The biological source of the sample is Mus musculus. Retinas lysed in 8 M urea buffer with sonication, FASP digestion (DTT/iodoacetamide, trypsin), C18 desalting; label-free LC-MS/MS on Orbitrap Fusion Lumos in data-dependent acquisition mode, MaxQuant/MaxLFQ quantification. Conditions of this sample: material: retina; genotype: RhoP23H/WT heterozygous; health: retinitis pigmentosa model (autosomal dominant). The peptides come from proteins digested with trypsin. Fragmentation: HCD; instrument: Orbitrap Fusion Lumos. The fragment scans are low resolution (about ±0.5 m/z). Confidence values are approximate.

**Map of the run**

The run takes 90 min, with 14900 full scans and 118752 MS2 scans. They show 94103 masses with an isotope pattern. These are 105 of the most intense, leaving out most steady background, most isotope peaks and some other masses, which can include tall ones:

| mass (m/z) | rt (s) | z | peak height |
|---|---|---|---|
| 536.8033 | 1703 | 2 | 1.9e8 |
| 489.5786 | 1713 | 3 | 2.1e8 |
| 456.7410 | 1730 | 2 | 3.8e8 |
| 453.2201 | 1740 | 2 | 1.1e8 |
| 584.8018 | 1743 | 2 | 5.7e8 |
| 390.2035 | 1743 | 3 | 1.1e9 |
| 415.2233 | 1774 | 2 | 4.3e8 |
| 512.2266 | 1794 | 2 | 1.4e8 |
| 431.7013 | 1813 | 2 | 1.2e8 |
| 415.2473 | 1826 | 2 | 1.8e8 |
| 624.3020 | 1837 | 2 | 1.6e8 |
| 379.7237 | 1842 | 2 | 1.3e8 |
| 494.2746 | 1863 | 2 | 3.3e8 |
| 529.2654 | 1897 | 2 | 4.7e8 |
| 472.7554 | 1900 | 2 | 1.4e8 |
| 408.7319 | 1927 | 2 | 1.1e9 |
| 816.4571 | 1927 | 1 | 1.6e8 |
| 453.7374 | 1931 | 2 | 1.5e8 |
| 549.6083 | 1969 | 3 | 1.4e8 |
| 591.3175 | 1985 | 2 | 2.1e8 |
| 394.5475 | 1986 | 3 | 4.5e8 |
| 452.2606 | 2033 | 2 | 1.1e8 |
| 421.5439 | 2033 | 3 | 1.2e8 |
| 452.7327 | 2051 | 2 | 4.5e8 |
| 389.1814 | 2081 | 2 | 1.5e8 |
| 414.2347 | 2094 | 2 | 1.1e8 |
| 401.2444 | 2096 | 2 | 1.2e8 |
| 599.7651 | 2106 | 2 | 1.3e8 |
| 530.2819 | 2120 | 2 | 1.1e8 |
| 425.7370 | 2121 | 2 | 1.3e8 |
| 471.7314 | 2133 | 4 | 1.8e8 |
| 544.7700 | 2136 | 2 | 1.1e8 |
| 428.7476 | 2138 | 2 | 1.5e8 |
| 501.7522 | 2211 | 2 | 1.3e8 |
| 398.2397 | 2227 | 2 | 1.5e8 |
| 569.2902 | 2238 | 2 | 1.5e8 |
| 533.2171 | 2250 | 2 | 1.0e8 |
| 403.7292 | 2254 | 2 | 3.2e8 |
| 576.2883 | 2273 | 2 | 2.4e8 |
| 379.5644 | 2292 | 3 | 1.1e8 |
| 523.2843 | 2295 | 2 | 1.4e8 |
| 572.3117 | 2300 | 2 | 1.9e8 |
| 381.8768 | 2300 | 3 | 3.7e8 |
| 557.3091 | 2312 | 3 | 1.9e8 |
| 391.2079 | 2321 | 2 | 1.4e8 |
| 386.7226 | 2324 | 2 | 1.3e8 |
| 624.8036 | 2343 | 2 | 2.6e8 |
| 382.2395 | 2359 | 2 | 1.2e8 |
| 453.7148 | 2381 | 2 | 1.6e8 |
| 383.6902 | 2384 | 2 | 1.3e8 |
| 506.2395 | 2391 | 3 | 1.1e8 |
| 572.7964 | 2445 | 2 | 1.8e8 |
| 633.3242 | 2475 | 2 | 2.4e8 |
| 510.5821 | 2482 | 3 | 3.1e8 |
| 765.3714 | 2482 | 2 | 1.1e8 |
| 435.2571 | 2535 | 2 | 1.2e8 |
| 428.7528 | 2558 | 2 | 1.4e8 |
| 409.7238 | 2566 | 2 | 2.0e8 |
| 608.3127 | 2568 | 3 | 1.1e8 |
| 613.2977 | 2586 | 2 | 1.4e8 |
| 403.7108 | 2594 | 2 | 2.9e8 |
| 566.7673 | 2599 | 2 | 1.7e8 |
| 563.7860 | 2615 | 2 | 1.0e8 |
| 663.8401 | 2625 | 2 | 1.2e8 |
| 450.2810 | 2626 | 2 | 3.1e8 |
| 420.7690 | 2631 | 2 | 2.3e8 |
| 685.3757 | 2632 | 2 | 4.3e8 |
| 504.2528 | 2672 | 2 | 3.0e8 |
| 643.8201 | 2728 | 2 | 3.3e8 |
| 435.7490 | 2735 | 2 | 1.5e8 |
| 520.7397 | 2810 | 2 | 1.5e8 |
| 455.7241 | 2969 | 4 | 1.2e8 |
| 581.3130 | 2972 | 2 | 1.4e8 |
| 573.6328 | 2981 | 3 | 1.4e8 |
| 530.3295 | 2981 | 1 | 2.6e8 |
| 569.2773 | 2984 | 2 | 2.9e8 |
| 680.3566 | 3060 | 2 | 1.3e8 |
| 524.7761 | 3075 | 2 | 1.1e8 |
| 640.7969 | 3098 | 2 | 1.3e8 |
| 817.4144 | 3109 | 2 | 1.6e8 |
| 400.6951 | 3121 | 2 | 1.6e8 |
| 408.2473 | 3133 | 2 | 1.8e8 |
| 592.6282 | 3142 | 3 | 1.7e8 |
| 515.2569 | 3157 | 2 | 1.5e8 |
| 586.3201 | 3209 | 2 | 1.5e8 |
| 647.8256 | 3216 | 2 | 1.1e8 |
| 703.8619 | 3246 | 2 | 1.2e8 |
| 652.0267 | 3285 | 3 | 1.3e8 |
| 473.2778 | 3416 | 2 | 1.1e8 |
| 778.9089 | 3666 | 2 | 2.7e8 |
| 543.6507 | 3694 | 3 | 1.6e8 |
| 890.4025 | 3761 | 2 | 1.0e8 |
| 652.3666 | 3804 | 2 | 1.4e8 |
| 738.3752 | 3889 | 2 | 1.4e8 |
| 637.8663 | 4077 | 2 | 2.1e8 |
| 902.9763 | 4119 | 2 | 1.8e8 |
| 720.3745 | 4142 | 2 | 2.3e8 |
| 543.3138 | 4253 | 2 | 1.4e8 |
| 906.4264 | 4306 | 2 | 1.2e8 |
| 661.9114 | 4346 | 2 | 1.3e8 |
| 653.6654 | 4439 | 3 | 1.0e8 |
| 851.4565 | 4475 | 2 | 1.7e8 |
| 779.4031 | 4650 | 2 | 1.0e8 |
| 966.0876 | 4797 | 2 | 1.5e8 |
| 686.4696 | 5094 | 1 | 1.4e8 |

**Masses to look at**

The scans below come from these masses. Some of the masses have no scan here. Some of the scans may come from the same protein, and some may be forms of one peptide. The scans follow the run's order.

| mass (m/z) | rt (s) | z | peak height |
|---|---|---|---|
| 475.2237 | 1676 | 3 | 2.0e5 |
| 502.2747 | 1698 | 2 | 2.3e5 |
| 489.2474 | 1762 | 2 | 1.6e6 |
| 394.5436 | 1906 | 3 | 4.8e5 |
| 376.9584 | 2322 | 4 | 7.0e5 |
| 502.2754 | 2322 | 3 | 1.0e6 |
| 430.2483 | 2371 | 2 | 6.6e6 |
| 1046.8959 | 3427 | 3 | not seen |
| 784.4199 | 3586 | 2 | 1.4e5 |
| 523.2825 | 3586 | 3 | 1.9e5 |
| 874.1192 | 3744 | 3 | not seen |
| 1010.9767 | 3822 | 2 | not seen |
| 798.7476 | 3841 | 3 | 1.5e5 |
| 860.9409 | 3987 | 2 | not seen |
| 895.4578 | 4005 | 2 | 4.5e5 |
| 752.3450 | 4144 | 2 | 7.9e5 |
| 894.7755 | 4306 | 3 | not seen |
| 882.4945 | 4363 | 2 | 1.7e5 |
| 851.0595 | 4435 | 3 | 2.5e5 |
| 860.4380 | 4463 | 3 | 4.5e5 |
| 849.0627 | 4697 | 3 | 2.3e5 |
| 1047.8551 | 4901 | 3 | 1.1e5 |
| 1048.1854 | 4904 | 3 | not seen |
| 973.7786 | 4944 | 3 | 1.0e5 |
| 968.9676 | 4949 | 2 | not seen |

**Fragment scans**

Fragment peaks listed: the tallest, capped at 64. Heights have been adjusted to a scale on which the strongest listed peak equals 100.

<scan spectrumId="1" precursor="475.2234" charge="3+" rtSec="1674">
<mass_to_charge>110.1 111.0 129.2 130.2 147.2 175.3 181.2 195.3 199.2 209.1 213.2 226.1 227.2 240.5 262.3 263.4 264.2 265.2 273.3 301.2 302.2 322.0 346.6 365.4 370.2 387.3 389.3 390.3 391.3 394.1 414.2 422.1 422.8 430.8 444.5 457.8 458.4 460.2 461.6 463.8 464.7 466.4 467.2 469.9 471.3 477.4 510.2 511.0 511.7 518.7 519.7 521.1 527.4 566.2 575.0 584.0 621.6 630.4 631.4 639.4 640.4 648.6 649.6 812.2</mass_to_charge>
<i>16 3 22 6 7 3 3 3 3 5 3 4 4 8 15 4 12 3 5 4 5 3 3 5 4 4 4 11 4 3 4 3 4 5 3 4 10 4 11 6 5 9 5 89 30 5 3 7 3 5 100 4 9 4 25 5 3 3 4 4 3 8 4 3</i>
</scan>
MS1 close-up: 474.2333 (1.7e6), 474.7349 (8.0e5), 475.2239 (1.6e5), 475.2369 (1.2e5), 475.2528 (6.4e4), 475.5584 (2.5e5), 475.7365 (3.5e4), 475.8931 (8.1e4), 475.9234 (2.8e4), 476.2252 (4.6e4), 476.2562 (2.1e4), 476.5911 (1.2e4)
Explained peaks:
imm(H): 110.1
y1: 175.3
y5(2+): 264.2
b3: 387.3
y4: 390.3
y4 iso1: 391.3
y10-H2O(2+): 461.6
b4-H2O: 466.4
y11(2+): 519.7
y5: 527.4
y12-H2O(2+): 575.0
y13(2+): 648.6
Candidates: {"KEEPPGGSDHSGAR": 0.99}

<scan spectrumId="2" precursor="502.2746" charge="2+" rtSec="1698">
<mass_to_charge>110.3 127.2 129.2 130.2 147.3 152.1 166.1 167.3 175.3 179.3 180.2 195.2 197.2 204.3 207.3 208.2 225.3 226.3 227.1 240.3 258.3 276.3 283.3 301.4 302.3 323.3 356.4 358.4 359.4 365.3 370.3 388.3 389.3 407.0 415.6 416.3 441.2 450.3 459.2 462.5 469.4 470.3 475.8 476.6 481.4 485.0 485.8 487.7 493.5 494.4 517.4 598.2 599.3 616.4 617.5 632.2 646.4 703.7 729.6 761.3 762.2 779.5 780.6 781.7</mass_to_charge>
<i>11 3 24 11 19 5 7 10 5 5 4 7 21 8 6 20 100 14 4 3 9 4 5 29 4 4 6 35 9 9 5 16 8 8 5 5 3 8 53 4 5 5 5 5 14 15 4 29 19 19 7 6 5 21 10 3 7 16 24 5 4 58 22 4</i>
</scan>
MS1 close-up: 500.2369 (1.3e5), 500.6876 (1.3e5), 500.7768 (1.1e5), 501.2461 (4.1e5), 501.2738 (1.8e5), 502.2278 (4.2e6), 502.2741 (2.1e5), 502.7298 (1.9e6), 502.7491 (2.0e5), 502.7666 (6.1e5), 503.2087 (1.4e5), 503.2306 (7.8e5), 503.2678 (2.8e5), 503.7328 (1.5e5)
Explained peaks:
y1-H2O: 129.2
y1: 147.3
y2: 204.3
b2-H2O: 240.3
b2: 258.3
y3-H2O: 283.3
y3: 301.4
y4-H2O: 370.3
y4: 388.3
b4-H2O: 469.4
precursor-H2O(2+): 493.5
y5: 517.4
b5: 616.4
b5 iso1: 617.5
b6: 703.7
Candidates: {"EKTKESPGK": 0.99}

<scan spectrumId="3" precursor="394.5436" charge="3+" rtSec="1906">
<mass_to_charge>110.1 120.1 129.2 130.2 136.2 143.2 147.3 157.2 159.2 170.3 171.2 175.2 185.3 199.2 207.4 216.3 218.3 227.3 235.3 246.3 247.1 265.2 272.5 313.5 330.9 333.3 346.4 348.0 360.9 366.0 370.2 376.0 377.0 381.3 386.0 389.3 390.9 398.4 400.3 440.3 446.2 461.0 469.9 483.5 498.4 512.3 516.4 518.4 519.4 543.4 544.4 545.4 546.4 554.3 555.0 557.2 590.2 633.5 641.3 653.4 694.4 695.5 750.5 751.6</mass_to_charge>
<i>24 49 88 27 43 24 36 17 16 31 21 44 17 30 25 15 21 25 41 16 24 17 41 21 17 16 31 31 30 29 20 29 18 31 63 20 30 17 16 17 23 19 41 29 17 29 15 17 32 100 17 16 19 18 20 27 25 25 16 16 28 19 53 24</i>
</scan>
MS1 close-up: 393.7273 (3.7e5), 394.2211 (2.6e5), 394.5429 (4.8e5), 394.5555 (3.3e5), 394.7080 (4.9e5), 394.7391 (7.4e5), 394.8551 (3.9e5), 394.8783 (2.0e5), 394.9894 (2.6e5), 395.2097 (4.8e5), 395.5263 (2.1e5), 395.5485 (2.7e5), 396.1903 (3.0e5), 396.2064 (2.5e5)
Explained peaks:
imm(H): 110.1
y1-H2O: 157.2
y1: 175.2
b4(2+): 216.3
y2: 272.5
b6(2+): 313.5
y5(2+): 348.0
y4: 557.2
y5: 694.4
Candidates: {"KNTSGHREPR": 0.95}

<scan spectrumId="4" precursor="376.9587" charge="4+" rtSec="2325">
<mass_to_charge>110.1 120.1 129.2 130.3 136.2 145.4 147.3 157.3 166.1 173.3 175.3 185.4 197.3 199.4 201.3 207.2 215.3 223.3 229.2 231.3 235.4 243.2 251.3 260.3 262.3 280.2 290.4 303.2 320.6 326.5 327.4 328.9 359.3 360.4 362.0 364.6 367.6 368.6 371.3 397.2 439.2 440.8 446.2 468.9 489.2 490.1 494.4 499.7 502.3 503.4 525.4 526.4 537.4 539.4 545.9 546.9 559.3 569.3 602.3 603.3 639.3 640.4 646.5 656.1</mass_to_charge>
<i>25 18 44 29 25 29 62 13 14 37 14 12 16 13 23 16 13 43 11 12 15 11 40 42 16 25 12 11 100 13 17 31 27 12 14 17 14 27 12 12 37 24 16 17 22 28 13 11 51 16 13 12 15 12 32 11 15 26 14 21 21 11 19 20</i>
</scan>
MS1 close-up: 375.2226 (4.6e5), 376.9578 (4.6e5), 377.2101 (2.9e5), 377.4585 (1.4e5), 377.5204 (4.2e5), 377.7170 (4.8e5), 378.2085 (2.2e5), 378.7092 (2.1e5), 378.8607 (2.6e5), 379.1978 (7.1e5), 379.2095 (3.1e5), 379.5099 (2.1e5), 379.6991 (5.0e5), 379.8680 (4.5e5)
Explained peaks:
y1-H2O: 129.2
y1: 147.3
a2: 173.3
y5(2+): 223.3
y8(2+): 328.9
y6: 502.3
y6 iso1: 503.4
b5: 525.4
y12(2+): 539.4
y7 or b12(2+): 559.3
b6: 639.3
b6 iso1: 640.4
Candidates: {"AENIPNLPPGGGLAGK": 0.95}

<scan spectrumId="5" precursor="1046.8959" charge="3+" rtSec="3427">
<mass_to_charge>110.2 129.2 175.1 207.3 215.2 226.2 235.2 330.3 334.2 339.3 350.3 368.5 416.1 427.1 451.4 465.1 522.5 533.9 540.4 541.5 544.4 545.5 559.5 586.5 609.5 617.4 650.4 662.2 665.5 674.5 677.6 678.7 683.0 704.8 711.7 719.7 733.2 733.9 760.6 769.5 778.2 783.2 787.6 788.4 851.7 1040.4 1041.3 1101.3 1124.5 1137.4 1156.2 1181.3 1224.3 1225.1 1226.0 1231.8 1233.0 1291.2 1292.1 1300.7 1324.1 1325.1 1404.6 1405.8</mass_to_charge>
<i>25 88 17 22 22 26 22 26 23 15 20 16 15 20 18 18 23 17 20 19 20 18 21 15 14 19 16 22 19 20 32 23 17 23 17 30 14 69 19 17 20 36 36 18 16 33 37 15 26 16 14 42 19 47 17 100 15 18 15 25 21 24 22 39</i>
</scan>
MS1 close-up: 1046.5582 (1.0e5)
Explained peaks:
imm(H): 110.2
y1: 175.1
y3(2+): 226.2
b3: 330.3
b6(2+): 339.3
y3: 451.4
y4: 522.5
b5: 540.4
b10(2+): 559.5
b12(2+): 665.5
b6: 677.6
b13(2+): 733.9
b7-H2O: 760.6
y14(2+): 787.6
precursor-H2O(3+): 1041.3
b21(2+): 1137.4
y21(2+): 1181.3
y22(2+): 1231.8
y23(2+) or b24-H2O(2+): 1300.7
Candidates: {"SNKPIHTIILN[Deamidated]PHVHLVGDDAAC[Carbamidomethyl]IAYIR": 0.70, "SNKPIHTIILNPHVHLVGDDAAC[Carbamidomethyl]IAYIR as its M+1 isotope": 0.25}
Either deamidation, or the instrument picked a heavier isotope.

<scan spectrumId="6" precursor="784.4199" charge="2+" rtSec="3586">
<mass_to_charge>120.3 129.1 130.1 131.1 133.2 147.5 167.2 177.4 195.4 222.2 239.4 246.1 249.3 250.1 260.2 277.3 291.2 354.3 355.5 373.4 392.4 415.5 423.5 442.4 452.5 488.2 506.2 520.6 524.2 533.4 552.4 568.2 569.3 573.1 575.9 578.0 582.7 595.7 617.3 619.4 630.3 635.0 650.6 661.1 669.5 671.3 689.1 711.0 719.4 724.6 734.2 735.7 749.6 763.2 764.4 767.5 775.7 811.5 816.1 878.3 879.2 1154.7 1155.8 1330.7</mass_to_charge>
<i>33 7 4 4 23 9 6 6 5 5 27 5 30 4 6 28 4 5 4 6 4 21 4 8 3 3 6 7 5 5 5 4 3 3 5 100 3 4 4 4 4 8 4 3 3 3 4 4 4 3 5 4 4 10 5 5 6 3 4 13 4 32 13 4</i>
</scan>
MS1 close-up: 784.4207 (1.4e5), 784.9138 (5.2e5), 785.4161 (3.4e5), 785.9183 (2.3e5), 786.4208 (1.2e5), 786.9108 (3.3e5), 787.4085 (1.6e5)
Explained peaks:
y1-H2O: 129.1
y1: 147.5
b2: 239.4
y3: 291.2
b3: 354.3
y7(2+): 373.4
b5-H2O: 506.2
b5: 524.2
y5: 533.4
Candidates: {"THDGLAEVLVLEGSK": 0.90}

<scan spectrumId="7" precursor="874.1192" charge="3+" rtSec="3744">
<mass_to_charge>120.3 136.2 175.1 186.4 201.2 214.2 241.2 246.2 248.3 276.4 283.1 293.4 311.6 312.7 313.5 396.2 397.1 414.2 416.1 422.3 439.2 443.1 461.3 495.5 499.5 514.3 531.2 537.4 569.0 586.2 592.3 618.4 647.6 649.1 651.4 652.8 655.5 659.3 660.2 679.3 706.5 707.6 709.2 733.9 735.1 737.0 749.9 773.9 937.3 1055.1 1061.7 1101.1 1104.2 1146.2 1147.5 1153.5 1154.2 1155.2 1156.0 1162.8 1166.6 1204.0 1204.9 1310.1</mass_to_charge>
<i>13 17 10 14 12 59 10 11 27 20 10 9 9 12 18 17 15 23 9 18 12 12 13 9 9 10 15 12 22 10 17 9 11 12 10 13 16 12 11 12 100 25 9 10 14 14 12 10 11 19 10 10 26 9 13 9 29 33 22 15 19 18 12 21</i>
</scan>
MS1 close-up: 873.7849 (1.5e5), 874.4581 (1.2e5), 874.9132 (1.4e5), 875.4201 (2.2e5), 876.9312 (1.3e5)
Explained peaks:
imm(F): 120.3
imm(Y): 136.2
y1: 175.1
b2: 214.2
b4-H2O or b7(2+): 396.2
b4: 414.2
b5-H2O: 495.5
b9(2+): 531.2
y10(2+): 569.0
y5-NH3: 592.3
y6: 706.5
y6 iso1: 707.6
y21(2+): 1154.2
y22(2+): 1204.0
Candidates: {"VNVTVDYIRPASPATETVPAFSER as its M+1 isotope": 0.30, "other": 0.70}

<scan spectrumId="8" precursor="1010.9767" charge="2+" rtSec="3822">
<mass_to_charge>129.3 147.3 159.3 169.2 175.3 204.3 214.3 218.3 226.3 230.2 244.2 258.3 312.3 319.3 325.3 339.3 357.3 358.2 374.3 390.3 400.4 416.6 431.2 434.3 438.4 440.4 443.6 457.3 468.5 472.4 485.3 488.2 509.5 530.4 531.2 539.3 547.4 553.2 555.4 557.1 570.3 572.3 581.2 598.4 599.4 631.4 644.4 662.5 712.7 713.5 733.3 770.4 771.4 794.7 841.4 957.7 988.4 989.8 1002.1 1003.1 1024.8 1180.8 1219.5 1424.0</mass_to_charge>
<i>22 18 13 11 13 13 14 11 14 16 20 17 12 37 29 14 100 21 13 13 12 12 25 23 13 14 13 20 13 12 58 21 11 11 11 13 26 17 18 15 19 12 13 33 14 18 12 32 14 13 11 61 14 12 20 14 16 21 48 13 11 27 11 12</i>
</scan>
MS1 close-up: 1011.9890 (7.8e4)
Explained peaks:
y1-H2O: 129.3
y1: 147.3
y2: 218.3
a2: 230.2
b2: 258.3
y3: 319.3
b3-H2O: 339.3
b3: 357.3
b3 iso1: 358.2
y4: 434.3
a4: 457.3
b4: 485.3
y5: 547.4
b5: 598.4
b5 iso1: 599.4
y6: 662.5
y13(2+) or b6: 712.7
b7: 841.4
precursor-H2O(2+): 1002.1
y9: 1024.8
y11: 1180.8
Candidates: {"C[Carbamidomethyl]PVQLNEGVSFQDLDTAK": 0.90}

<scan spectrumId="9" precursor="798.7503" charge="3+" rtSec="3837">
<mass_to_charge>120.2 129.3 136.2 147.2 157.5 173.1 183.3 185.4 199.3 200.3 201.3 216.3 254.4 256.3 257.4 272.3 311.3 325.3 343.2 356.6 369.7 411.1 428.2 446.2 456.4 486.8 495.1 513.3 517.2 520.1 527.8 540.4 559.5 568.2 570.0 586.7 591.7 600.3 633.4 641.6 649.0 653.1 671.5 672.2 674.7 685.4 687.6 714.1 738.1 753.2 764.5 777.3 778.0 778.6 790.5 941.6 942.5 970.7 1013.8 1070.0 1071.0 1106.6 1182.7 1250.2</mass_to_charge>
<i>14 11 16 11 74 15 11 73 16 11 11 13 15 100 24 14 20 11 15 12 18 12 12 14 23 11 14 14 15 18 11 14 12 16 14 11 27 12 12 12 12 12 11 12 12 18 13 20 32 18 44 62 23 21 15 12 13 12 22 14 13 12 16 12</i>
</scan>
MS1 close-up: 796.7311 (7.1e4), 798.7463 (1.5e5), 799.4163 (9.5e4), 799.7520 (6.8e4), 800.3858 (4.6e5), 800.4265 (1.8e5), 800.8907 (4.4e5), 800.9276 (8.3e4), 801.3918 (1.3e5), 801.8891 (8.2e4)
Explained peaks:
imm(Y): 136.2
b2 or b4(2+): 185.4
b3: 256.3
y2: 272.3
y3-H2O: 325.3
y3: 343.2
b5: 456.4
b6: 513.3
y5: 517.2
y20(3+): 714.1
y7: 777.3
y17(2+): 941.6
y19(2+): 1013.8
y20(2+): 1070.0
b12: 1182.7
Candidates: {"ALALSGPNVDLMHQAVPYSSAPR": 0.99}

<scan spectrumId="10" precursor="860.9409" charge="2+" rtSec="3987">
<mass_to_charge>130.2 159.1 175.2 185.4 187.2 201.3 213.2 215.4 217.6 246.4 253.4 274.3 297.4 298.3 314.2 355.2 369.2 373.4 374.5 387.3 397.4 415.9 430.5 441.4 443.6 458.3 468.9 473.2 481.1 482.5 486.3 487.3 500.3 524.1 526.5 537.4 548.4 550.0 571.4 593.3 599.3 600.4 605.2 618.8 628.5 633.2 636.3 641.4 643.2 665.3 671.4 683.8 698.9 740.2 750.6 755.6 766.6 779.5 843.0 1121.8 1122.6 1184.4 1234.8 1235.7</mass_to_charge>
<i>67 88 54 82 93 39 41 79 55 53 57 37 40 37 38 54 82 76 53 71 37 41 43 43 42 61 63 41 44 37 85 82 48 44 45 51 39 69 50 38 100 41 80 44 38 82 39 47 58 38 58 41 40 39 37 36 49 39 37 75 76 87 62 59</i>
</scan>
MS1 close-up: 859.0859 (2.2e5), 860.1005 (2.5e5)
Explained peaks:
y2: 246.4
b4-H2O: 355.2
b4: 373.4
b5: 486.3
b6: 599.3
b6 iso1: 600.4
y10: 1121.8
y11: 1234.8
y11 iso1: 1235.7
Candidates: {"VGDTLLGMATQC[Carbamidomethyl]VQVK as its M+1 isotope": 0.50, "other": 0.50}

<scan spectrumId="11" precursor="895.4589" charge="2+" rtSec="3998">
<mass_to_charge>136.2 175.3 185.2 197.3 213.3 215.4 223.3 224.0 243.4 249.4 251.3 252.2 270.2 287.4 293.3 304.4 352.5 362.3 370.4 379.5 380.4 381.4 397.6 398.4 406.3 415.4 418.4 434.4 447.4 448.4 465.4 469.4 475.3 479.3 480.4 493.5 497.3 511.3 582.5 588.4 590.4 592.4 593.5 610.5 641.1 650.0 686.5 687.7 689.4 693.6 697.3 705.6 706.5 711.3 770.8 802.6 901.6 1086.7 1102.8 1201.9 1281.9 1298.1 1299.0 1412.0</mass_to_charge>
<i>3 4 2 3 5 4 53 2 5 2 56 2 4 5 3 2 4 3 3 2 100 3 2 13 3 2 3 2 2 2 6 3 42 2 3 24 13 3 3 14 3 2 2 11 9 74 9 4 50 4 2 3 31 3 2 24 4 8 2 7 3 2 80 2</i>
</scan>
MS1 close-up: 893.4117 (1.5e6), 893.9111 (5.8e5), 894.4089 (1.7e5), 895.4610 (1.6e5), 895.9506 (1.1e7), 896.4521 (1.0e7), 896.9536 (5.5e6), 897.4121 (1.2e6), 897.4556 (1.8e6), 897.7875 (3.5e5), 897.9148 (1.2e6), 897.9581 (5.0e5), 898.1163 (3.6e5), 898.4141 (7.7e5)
Explained peaks: none
Candidates: not identified

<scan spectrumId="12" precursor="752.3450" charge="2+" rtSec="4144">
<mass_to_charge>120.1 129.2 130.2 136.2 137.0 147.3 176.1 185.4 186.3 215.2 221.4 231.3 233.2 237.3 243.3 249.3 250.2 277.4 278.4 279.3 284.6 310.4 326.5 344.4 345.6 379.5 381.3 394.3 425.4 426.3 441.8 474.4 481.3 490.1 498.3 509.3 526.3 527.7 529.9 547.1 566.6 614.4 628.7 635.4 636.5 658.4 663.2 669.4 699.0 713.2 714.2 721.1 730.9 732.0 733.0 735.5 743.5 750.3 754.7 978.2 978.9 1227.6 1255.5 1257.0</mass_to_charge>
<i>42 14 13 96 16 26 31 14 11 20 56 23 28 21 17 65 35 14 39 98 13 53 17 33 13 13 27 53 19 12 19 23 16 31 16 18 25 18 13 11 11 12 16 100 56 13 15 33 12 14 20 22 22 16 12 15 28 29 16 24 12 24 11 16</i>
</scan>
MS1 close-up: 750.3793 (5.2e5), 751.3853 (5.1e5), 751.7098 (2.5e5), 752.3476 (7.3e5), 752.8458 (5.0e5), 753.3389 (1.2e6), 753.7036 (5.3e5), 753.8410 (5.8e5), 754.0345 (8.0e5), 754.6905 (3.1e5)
Explained peaks:
y1-H2O: 129.2
imm(Y): 136.2
y1: 147.3
a2: 221.4
b2-H2O: 231.3
b2: 249.3
y2: 310.4
b3-H2O: 394.3
y3: 425.4
y8(2+): 490.1
a4: 498.3
b4-NH3: 509.3
b4: 526.3
y9(2+): 547.1
y5: 635.4
precursor-H2O(2+): 743.5
y6: 750.3
y10: 1255.5
Candidates: {"FTYNPMDPLDYK": 0.99}

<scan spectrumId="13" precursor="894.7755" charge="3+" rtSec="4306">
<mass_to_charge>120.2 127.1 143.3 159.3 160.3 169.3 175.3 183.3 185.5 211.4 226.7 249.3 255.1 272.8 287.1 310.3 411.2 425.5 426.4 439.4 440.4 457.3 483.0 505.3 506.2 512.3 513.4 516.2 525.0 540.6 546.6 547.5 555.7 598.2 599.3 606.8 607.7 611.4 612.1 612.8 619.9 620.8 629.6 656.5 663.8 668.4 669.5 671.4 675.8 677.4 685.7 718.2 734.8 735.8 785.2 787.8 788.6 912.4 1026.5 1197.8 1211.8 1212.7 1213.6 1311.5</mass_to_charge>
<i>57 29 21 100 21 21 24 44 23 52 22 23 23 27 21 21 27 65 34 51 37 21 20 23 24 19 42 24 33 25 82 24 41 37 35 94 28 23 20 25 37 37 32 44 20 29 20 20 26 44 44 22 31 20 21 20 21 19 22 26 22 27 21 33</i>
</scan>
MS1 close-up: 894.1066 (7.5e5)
Explained peaks: none
Candidates: no peptide assigned

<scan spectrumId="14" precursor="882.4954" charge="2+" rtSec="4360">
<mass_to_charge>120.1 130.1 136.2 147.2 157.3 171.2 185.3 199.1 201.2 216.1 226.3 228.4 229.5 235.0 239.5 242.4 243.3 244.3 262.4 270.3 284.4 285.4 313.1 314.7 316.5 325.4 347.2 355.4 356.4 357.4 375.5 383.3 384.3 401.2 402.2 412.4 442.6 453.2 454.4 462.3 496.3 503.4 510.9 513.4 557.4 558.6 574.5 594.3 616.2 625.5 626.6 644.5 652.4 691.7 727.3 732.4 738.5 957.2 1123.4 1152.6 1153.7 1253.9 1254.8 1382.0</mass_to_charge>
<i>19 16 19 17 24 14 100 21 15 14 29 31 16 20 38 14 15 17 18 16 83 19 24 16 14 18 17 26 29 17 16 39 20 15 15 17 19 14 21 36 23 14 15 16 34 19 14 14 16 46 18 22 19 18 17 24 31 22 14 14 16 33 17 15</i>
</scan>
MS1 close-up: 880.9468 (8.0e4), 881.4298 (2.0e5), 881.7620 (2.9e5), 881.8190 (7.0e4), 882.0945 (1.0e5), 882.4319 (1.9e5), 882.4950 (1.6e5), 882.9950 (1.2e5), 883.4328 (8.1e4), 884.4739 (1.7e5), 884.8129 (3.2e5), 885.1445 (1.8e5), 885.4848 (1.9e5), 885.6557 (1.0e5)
Explained peaks:
y1-NH3: 130.1
imm(Y): 136.2
y1: 147.2
a2: 157.3
b2: 185.3
y2-H2O: 244.3
y2: 262.4
b3: 284.4
a4: 355.4
y3: 375.5
b4: 383.3
y4: 462.3
y5: 625.5
y5 iso1: 626.6
y12(2+): 691.7
y6: 738.5
y10: 1152.6
y11: 1253.9
y11 iso1: 1254.8
y12: 1382.0
Candidates: {"IAVVQTTDVVLYSLDK": 0.99}

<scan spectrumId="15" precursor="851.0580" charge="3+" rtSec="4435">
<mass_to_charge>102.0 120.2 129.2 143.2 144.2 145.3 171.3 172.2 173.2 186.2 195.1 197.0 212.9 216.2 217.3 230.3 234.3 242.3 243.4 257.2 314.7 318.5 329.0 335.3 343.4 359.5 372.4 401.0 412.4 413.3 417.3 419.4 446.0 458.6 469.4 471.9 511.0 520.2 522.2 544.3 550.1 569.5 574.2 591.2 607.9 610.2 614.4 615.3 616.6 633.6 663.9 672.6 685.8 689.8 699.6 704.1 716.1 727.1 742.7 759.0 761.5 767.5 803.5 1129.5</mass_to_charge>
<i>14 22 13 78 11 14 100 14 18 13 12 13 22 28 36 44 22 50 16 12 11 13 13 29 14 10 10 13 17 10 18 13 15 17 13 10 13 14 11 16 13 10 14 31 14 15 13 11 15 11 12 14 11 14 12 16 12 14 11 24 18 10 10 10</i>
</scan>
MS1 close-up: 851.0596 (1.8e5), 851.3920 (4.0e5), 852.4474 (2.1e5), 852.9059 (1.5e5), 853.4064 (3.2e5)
Explained peaks:
imm(F): 120.2
a2: 143.2
b2: 171.3
y2-H2O: 216.2
y2-NH3: 217.3
y2: 234.3
b3: 242.3
y3: 335.3
b4: 343.4
b5-H2O: 412.4
b11(2+): 544.3
b8: 761.5
Candidates: {"AVATSSEDIVIEEFMQHNSQTQS": 0.90}

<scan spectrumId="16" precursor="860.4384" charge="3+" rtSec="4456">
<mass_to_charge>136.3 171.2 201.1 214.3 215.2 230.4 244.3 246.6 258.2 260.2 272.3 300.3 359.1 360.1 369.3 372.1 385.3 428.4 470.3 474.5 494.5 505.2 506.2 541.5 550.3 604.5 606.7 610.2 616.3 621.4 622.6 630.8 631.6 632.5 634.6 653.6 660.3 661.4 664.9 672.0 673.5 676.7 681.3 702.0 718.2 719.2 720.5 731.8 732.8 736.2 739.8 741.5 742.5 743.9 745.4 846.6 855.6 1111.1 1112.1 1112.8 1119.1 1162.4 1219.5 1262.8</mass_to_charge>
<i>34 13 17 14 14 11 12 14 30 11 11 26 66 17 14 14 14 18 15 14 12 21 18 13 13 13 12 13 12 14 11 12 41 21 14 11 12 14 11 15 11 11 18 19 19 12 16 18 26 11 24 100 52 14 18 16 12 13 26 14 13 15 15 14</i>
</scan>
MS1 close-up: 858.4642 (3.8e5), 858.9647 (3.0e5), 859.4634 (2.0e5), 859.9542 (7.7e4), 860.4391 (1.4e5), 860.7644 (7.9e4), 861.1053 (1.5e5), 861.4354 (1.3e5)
Explained peaks:
imm(Y): 136.3
y3: 359.1
y3 iso1: 360.1
b7(2+): 372.1
b8(2+): 428.4
b4: 470.3
y4: 474.5
b10(2+): 550.3
y12(2+): 610.2
b11(2+): 631.6
y6: 660.3
b12(2+): 681.3
y8: 846.6
b8: 855.6
b21(2+): 1111.1
y21(2+): 1112.1
b11: 1262.8
Candidates: {"RAEISNAIDQ[Deamidated]YVTGTIGEGEDLVK": 0.70, "RAEISNAIDQYVTGTIGEGEDLVK as its M+1 isotope": 0.20}
Either deamidation, or the instrument picked a heavier isotope.

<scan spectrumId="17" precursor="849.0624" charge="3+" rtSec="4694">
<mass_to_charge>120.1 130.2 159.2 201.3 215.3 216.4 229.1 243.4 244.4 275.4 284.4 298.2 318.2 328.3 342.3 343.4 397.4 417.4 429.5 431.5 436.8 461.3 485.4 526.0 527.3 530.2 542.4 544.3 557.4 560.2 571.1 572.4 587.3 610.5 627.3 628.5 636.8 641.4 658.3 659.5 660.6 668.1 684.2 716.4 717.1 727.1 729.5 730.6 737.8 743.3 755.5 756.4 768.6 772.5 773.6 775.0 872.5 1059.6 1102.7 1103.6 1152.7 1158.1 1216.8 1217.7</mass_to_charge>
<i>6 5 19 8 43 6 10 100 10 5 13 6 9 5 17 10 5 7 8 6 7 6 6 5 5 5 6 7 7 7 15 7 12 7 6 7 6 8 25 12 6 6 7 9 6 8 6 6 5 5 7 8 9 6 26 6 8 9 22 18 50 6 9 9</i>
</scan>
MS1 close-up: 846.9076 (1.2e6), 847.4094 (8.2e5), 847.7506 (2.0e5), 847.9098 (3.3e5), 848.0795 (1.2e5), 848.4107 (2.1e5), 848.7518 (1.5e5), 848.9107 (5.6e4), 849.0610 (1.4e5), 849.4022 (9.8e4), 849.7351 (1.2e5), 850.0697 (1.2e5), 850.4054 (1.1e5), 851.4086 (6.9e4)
Explained peaks:
imm(W): 159.2
a2: 215.3
b2: 243.4
y2: 284.4
b3: 342.3
y3: 397.4
b4: 429.5
b5: 544.3
y4: 557.4
y10(2+): 636.8
y5: 658.3
y11(2+): 716.4
y19(3+): 768.6
b7: 772.5
y6: 773.6
y7: 872.5
y18(2+): 1102.7
y20(2+): 1216.8
Candidates: {"LEVSDDLENVC[Carbamidomethyl]NWVVDTC[Carbamidomethyl]LHK": 0.99}

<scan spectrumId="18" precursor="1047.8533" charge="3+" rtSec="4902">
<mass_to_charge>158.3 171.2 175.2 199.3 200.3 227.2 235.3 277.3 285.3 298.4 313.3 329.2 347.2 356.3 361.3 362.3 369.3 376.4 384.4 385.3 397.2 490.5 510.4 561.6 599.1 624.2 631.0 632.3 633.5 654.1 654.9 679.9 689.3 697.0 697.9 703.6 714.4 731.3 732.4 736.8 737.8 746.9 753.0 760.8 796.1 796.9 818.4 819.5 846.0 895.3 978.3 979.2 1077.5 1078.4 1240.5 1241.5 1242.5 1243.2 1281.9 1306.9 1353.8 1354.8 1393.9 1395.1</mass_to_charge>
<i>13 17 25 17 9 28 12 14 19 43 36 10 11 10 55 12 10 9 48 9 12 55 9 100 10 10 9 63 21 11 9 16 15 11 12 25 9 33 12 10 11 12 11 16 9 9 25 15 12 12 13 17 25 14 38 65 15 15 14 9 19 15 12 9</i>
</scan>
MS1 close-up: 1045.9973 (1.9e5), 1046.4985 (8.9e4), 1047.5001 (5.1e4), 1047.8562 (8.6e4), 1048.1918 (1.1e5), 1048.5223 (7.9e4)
Explained peaks:
a2: 171.2
y1: 175.2
b2: 199.3
a3: 285.3
b3: 313.3
a4: 356.3
y2: 361.3
y2 iso1: 362.3
b4: 384.4
b4 iso1: 385.3
y3: 490.5
y4: 561.6
y5: 632.3
y5 iso1: 633.5
b13(2+): 697.0
y6-NH3: 714.4
y6: 731.3
y6 iso1: 732.4
y7: 818.4
y7 iso1: 819.5
b17(2+): 895.3
y9: 1077.5
y9 iso1: 1078.4
y10: 1240.5
y11: 1353.8
y11 iso1: 1354.8
Candidates: {"VVNAPIFHVNADDPEAVIYVC[Carbamidomethyl]SVAAEWR": 0.99}

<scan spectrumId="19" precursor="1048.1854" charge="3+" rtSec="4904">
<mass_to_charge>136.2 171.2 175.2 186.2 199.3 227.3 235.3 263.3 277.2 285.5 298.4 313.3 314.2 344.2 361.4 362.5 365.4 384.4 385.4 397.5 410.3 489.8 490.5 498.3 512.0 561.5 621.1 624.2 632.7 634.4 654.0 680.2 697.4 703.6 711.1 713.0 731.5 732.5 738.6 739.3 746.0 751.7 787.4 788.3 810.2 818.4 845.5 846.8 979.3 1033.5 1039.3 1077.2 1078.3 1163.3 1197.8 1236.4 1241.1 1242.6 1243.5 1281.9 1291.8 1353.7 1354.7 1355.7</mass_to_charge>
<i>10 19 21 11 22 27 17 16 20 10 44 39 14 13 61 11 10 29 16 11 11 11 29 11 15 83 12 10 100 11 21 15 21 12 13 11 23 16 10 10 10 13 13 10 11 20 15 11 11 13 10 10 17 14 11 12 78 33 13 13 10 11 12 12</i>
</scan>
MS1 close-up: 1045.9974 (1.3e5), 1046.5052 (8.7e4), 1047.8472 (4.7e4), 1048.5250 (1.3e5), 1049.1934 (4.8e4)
Explained peaks:
imm(Y): 136.2
a2: 171.2
y1: 175.2
b2: 199.3
b3: 313.3
y2: 361.4
y2 iso1: 362.5
b4: 384.4
y3: 490.5
y4: 561.5
y10(2+): 621.1
y5: 632.7
b13(2+): 697.4
y6: 731.5
b14(2+): 746.0
y7: 818.4
b19(2+): 1033.5
b21(2+): 1163.3
b22-H2O(2+): 1197.8
b24(2+): 1291.8
y11: 1353.7
Candidates: {"VVNAPIFHVN[Deamidated]ADDPEAVIYVC[Carbamidomethyl]SVAAEWR": 0.45, "VVN[Deamidated]APIFHVNADDPEAVIYVC[Carbamidomethyl]SVAAEWR": 0.40, "other": 0.15}
Too few site-determining ions to place the modification firmly.

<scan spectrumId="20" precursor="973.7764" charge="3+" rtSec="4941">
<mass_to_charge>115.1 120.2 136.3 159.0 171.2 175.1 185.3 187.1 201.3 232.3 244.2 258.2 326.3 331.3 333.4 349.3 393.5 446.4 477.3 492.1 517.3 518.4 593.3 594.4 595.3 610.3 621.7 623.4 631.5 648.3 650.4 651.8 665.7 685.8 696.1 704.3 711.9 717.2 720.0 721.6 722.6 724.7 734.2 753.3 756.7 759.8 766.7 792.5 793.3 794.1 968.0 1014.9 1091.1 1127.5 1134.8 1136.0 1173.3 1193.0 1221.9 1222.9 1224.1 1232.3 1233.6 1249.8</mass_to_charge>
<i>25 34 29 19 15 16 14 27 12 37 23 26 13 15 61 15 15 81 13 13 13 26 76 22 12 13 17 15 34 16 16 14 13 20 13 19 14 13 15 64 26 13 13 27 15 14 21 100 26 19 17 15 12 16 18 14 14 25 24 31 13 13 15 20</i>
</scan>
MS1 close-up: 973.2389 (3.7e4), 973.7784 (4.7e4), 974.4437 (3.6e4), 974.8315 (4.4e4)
Explained peaks:
imm(F): 120.2
imm(Y): 136.3
y1: 175.1
b2: 187.1
y2: 232.3
b3: 258.2
y3: 333.4
y4: 446.4
b5-H2O: 517.3
b5-NH3: 518.4
y5: 593.3
y5 iso1: 594.4
b6-NH3: 631.5
b6: 648.3
y6: 721.6
y6 iso1: 722.6
y7 or y14(2+): 792.5
b17(2+): 1014.9
y10: 1134.8
y10 iso1: 1136.0
y20(2+): 1193.0
y11: 1221.9
y21(2+): 1249.8
Candidates: {"GEAYNLFEHNC[Carbamidomethyl]NTFSNEVAQFLTGR as its M+1 isotope": 0.55, "GEAYNLFEHNC[Carbamidomethyl]N[Deamidated]TFSNEVAQFLTGR": 0.15, "GEAYNLFEHN[Deamidated]C[Carbamidomethyl]NTFSNEVAQFLTGR": 0.10, "GEAYNLFEHNC[Carbamidomethyl]NTFSN[Deamidated]EVAQFLTGR": 0.05, "other": 0.15}

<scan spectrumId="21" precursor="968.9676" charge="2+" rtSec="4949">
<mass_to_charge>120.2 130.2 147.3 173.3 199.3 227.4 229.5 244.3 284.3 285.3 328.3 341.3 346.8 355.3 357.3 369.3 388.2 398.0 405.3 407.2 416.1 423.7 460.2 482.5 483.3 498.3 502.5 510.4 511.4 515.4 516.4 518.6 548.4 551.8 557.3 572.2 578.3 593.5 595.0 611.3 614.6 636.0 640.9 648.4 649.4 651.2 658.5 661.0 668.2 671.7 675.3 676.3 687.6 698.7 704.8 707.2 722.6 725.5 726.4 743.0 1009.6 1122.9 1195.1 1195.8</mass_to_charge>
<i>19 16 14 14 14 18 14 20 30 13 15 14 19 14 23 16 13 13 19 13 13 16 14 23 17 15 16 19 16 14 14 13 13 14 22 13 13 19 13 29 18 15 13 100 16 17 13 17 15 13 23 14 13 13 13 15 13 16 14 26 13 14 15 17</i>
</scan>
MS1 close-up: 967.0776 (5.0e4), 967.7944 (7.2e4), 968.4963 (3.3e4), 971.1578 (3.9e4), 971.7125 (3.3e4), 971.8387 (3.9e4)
Explained peaks: none
Candidates: no peptide assigned

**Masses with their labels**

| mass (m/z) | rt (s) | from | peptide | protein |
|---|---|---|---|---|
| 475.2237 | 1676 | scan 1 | KEEPPGGSDHSGAR | Amer2 |
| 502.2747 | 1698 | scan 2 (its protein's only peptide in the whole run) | EKTKESPGK | Fam209 (rests on one peptide) |
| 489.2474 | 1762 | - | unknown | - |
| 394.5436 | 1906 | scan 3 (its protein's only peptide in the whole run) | KNTSGHREPR | Marveld3 (rests on one peptide) |
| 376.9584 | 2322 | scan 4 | AENIPNLPPGGGLAGK | Ppm1b |
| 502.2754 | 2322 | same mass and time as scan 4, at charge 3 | AENIPNLPPGGGLAGK | Ppm1b |
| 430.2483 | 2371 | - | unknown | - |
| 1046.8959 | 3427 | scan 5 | SNKPIHTIILN[Deamidated]PHVHLVGDDAAC[Carbamidomethyl]IAYIR (uncertain) | Camk2d |
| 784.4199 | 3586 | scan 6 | THDGLAEVLVLEGSK | Amer2 |
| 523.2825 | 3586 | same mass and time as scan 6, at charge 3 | THDGLAEVLVLEGSK | Amer2 |
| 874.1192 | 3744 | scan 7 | VNVTVDYIRPASPATETVPAFSER as its M+1 isotope (only a guess) | Snd1, if the peptide is right |
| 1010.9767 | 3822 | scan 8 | C[Carbamidomethyl]PVQLNEGVSFQDLDTAK | Rimoc1 |
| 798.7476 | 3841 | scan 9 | ALALSGPNVDLMHQAVPYSSAPR | Crx |
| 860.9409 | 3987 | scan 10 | VGDTLLGMATQC[Carbamidomethyl]VQVK as its M+1 isotope (only a guess) | Ago1 (or a close relative), if the peptide is right |
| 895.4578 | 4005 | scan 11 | unknown | - |
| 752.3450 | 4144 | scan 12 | FTYNPMDPLDYK | Crx |
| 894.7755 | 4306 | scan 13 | unknown | - |
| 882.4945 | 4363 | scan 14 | IAVVQTTDVVLYSLDK | Arr3 |
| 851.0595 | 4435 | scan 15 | AVATSSEDIVIEEFMQHNSQTQS | Arr3 |
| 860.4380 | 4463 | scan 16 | RAEISNAIDQ[Deamidated]YVTGTIGEGEDLVK (uncertain) | Atic |
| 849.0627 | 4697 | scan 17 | LEVSDDLENVC[Carbamidomethyl]NWVVDTC[Carbamidomethyl]LHK | Ppm1b |
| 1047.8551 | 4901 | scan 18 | VVNAPIFHVNADDPEAVIYVC[Carbamidomethyl]SVAAEWR | Ogdhl |
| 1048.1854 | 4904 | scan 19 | VVNAPIFHVN[Deamidated]ADDPEAVIYVC[Carbamidomethyl]SVAAEWR (site uncertain) | Ogdhl |
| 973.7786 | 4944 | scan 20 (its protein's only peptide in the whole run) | GEAYNLFEHNC[Carbamidomethyl]NTFSNEVAQFLTGR as its M+1 isotope (modification uncertain) | Desi1 (rests on one peptide) |
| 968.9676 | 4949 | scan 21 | unknown | - |

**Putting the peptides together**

- Scans 1 and 6: 2 peptides of APC membrane recruitment protein 2 (Amer2, Q8CCJ4). These scans cover residues 100-128 of its 672 residues.
- Scans 4 and 17: 2 peptides of Protein phosphatase 1B (Ppm1b, P36993). These scans cover residues 262-282 and 344-359 of its 390 residues.
- Scans 9 and 12: 2 peptides of Cone-rod homeobox protein (Crx, O54751). These scans cover residues 15-37 and 278-289 of its 299 residues.
- Scans 14 and 15: 2 peptides of Arrestin-C (Arr3, Q9EQP6). These scans cover residues 230-245 and 359-381 of its 381 residues.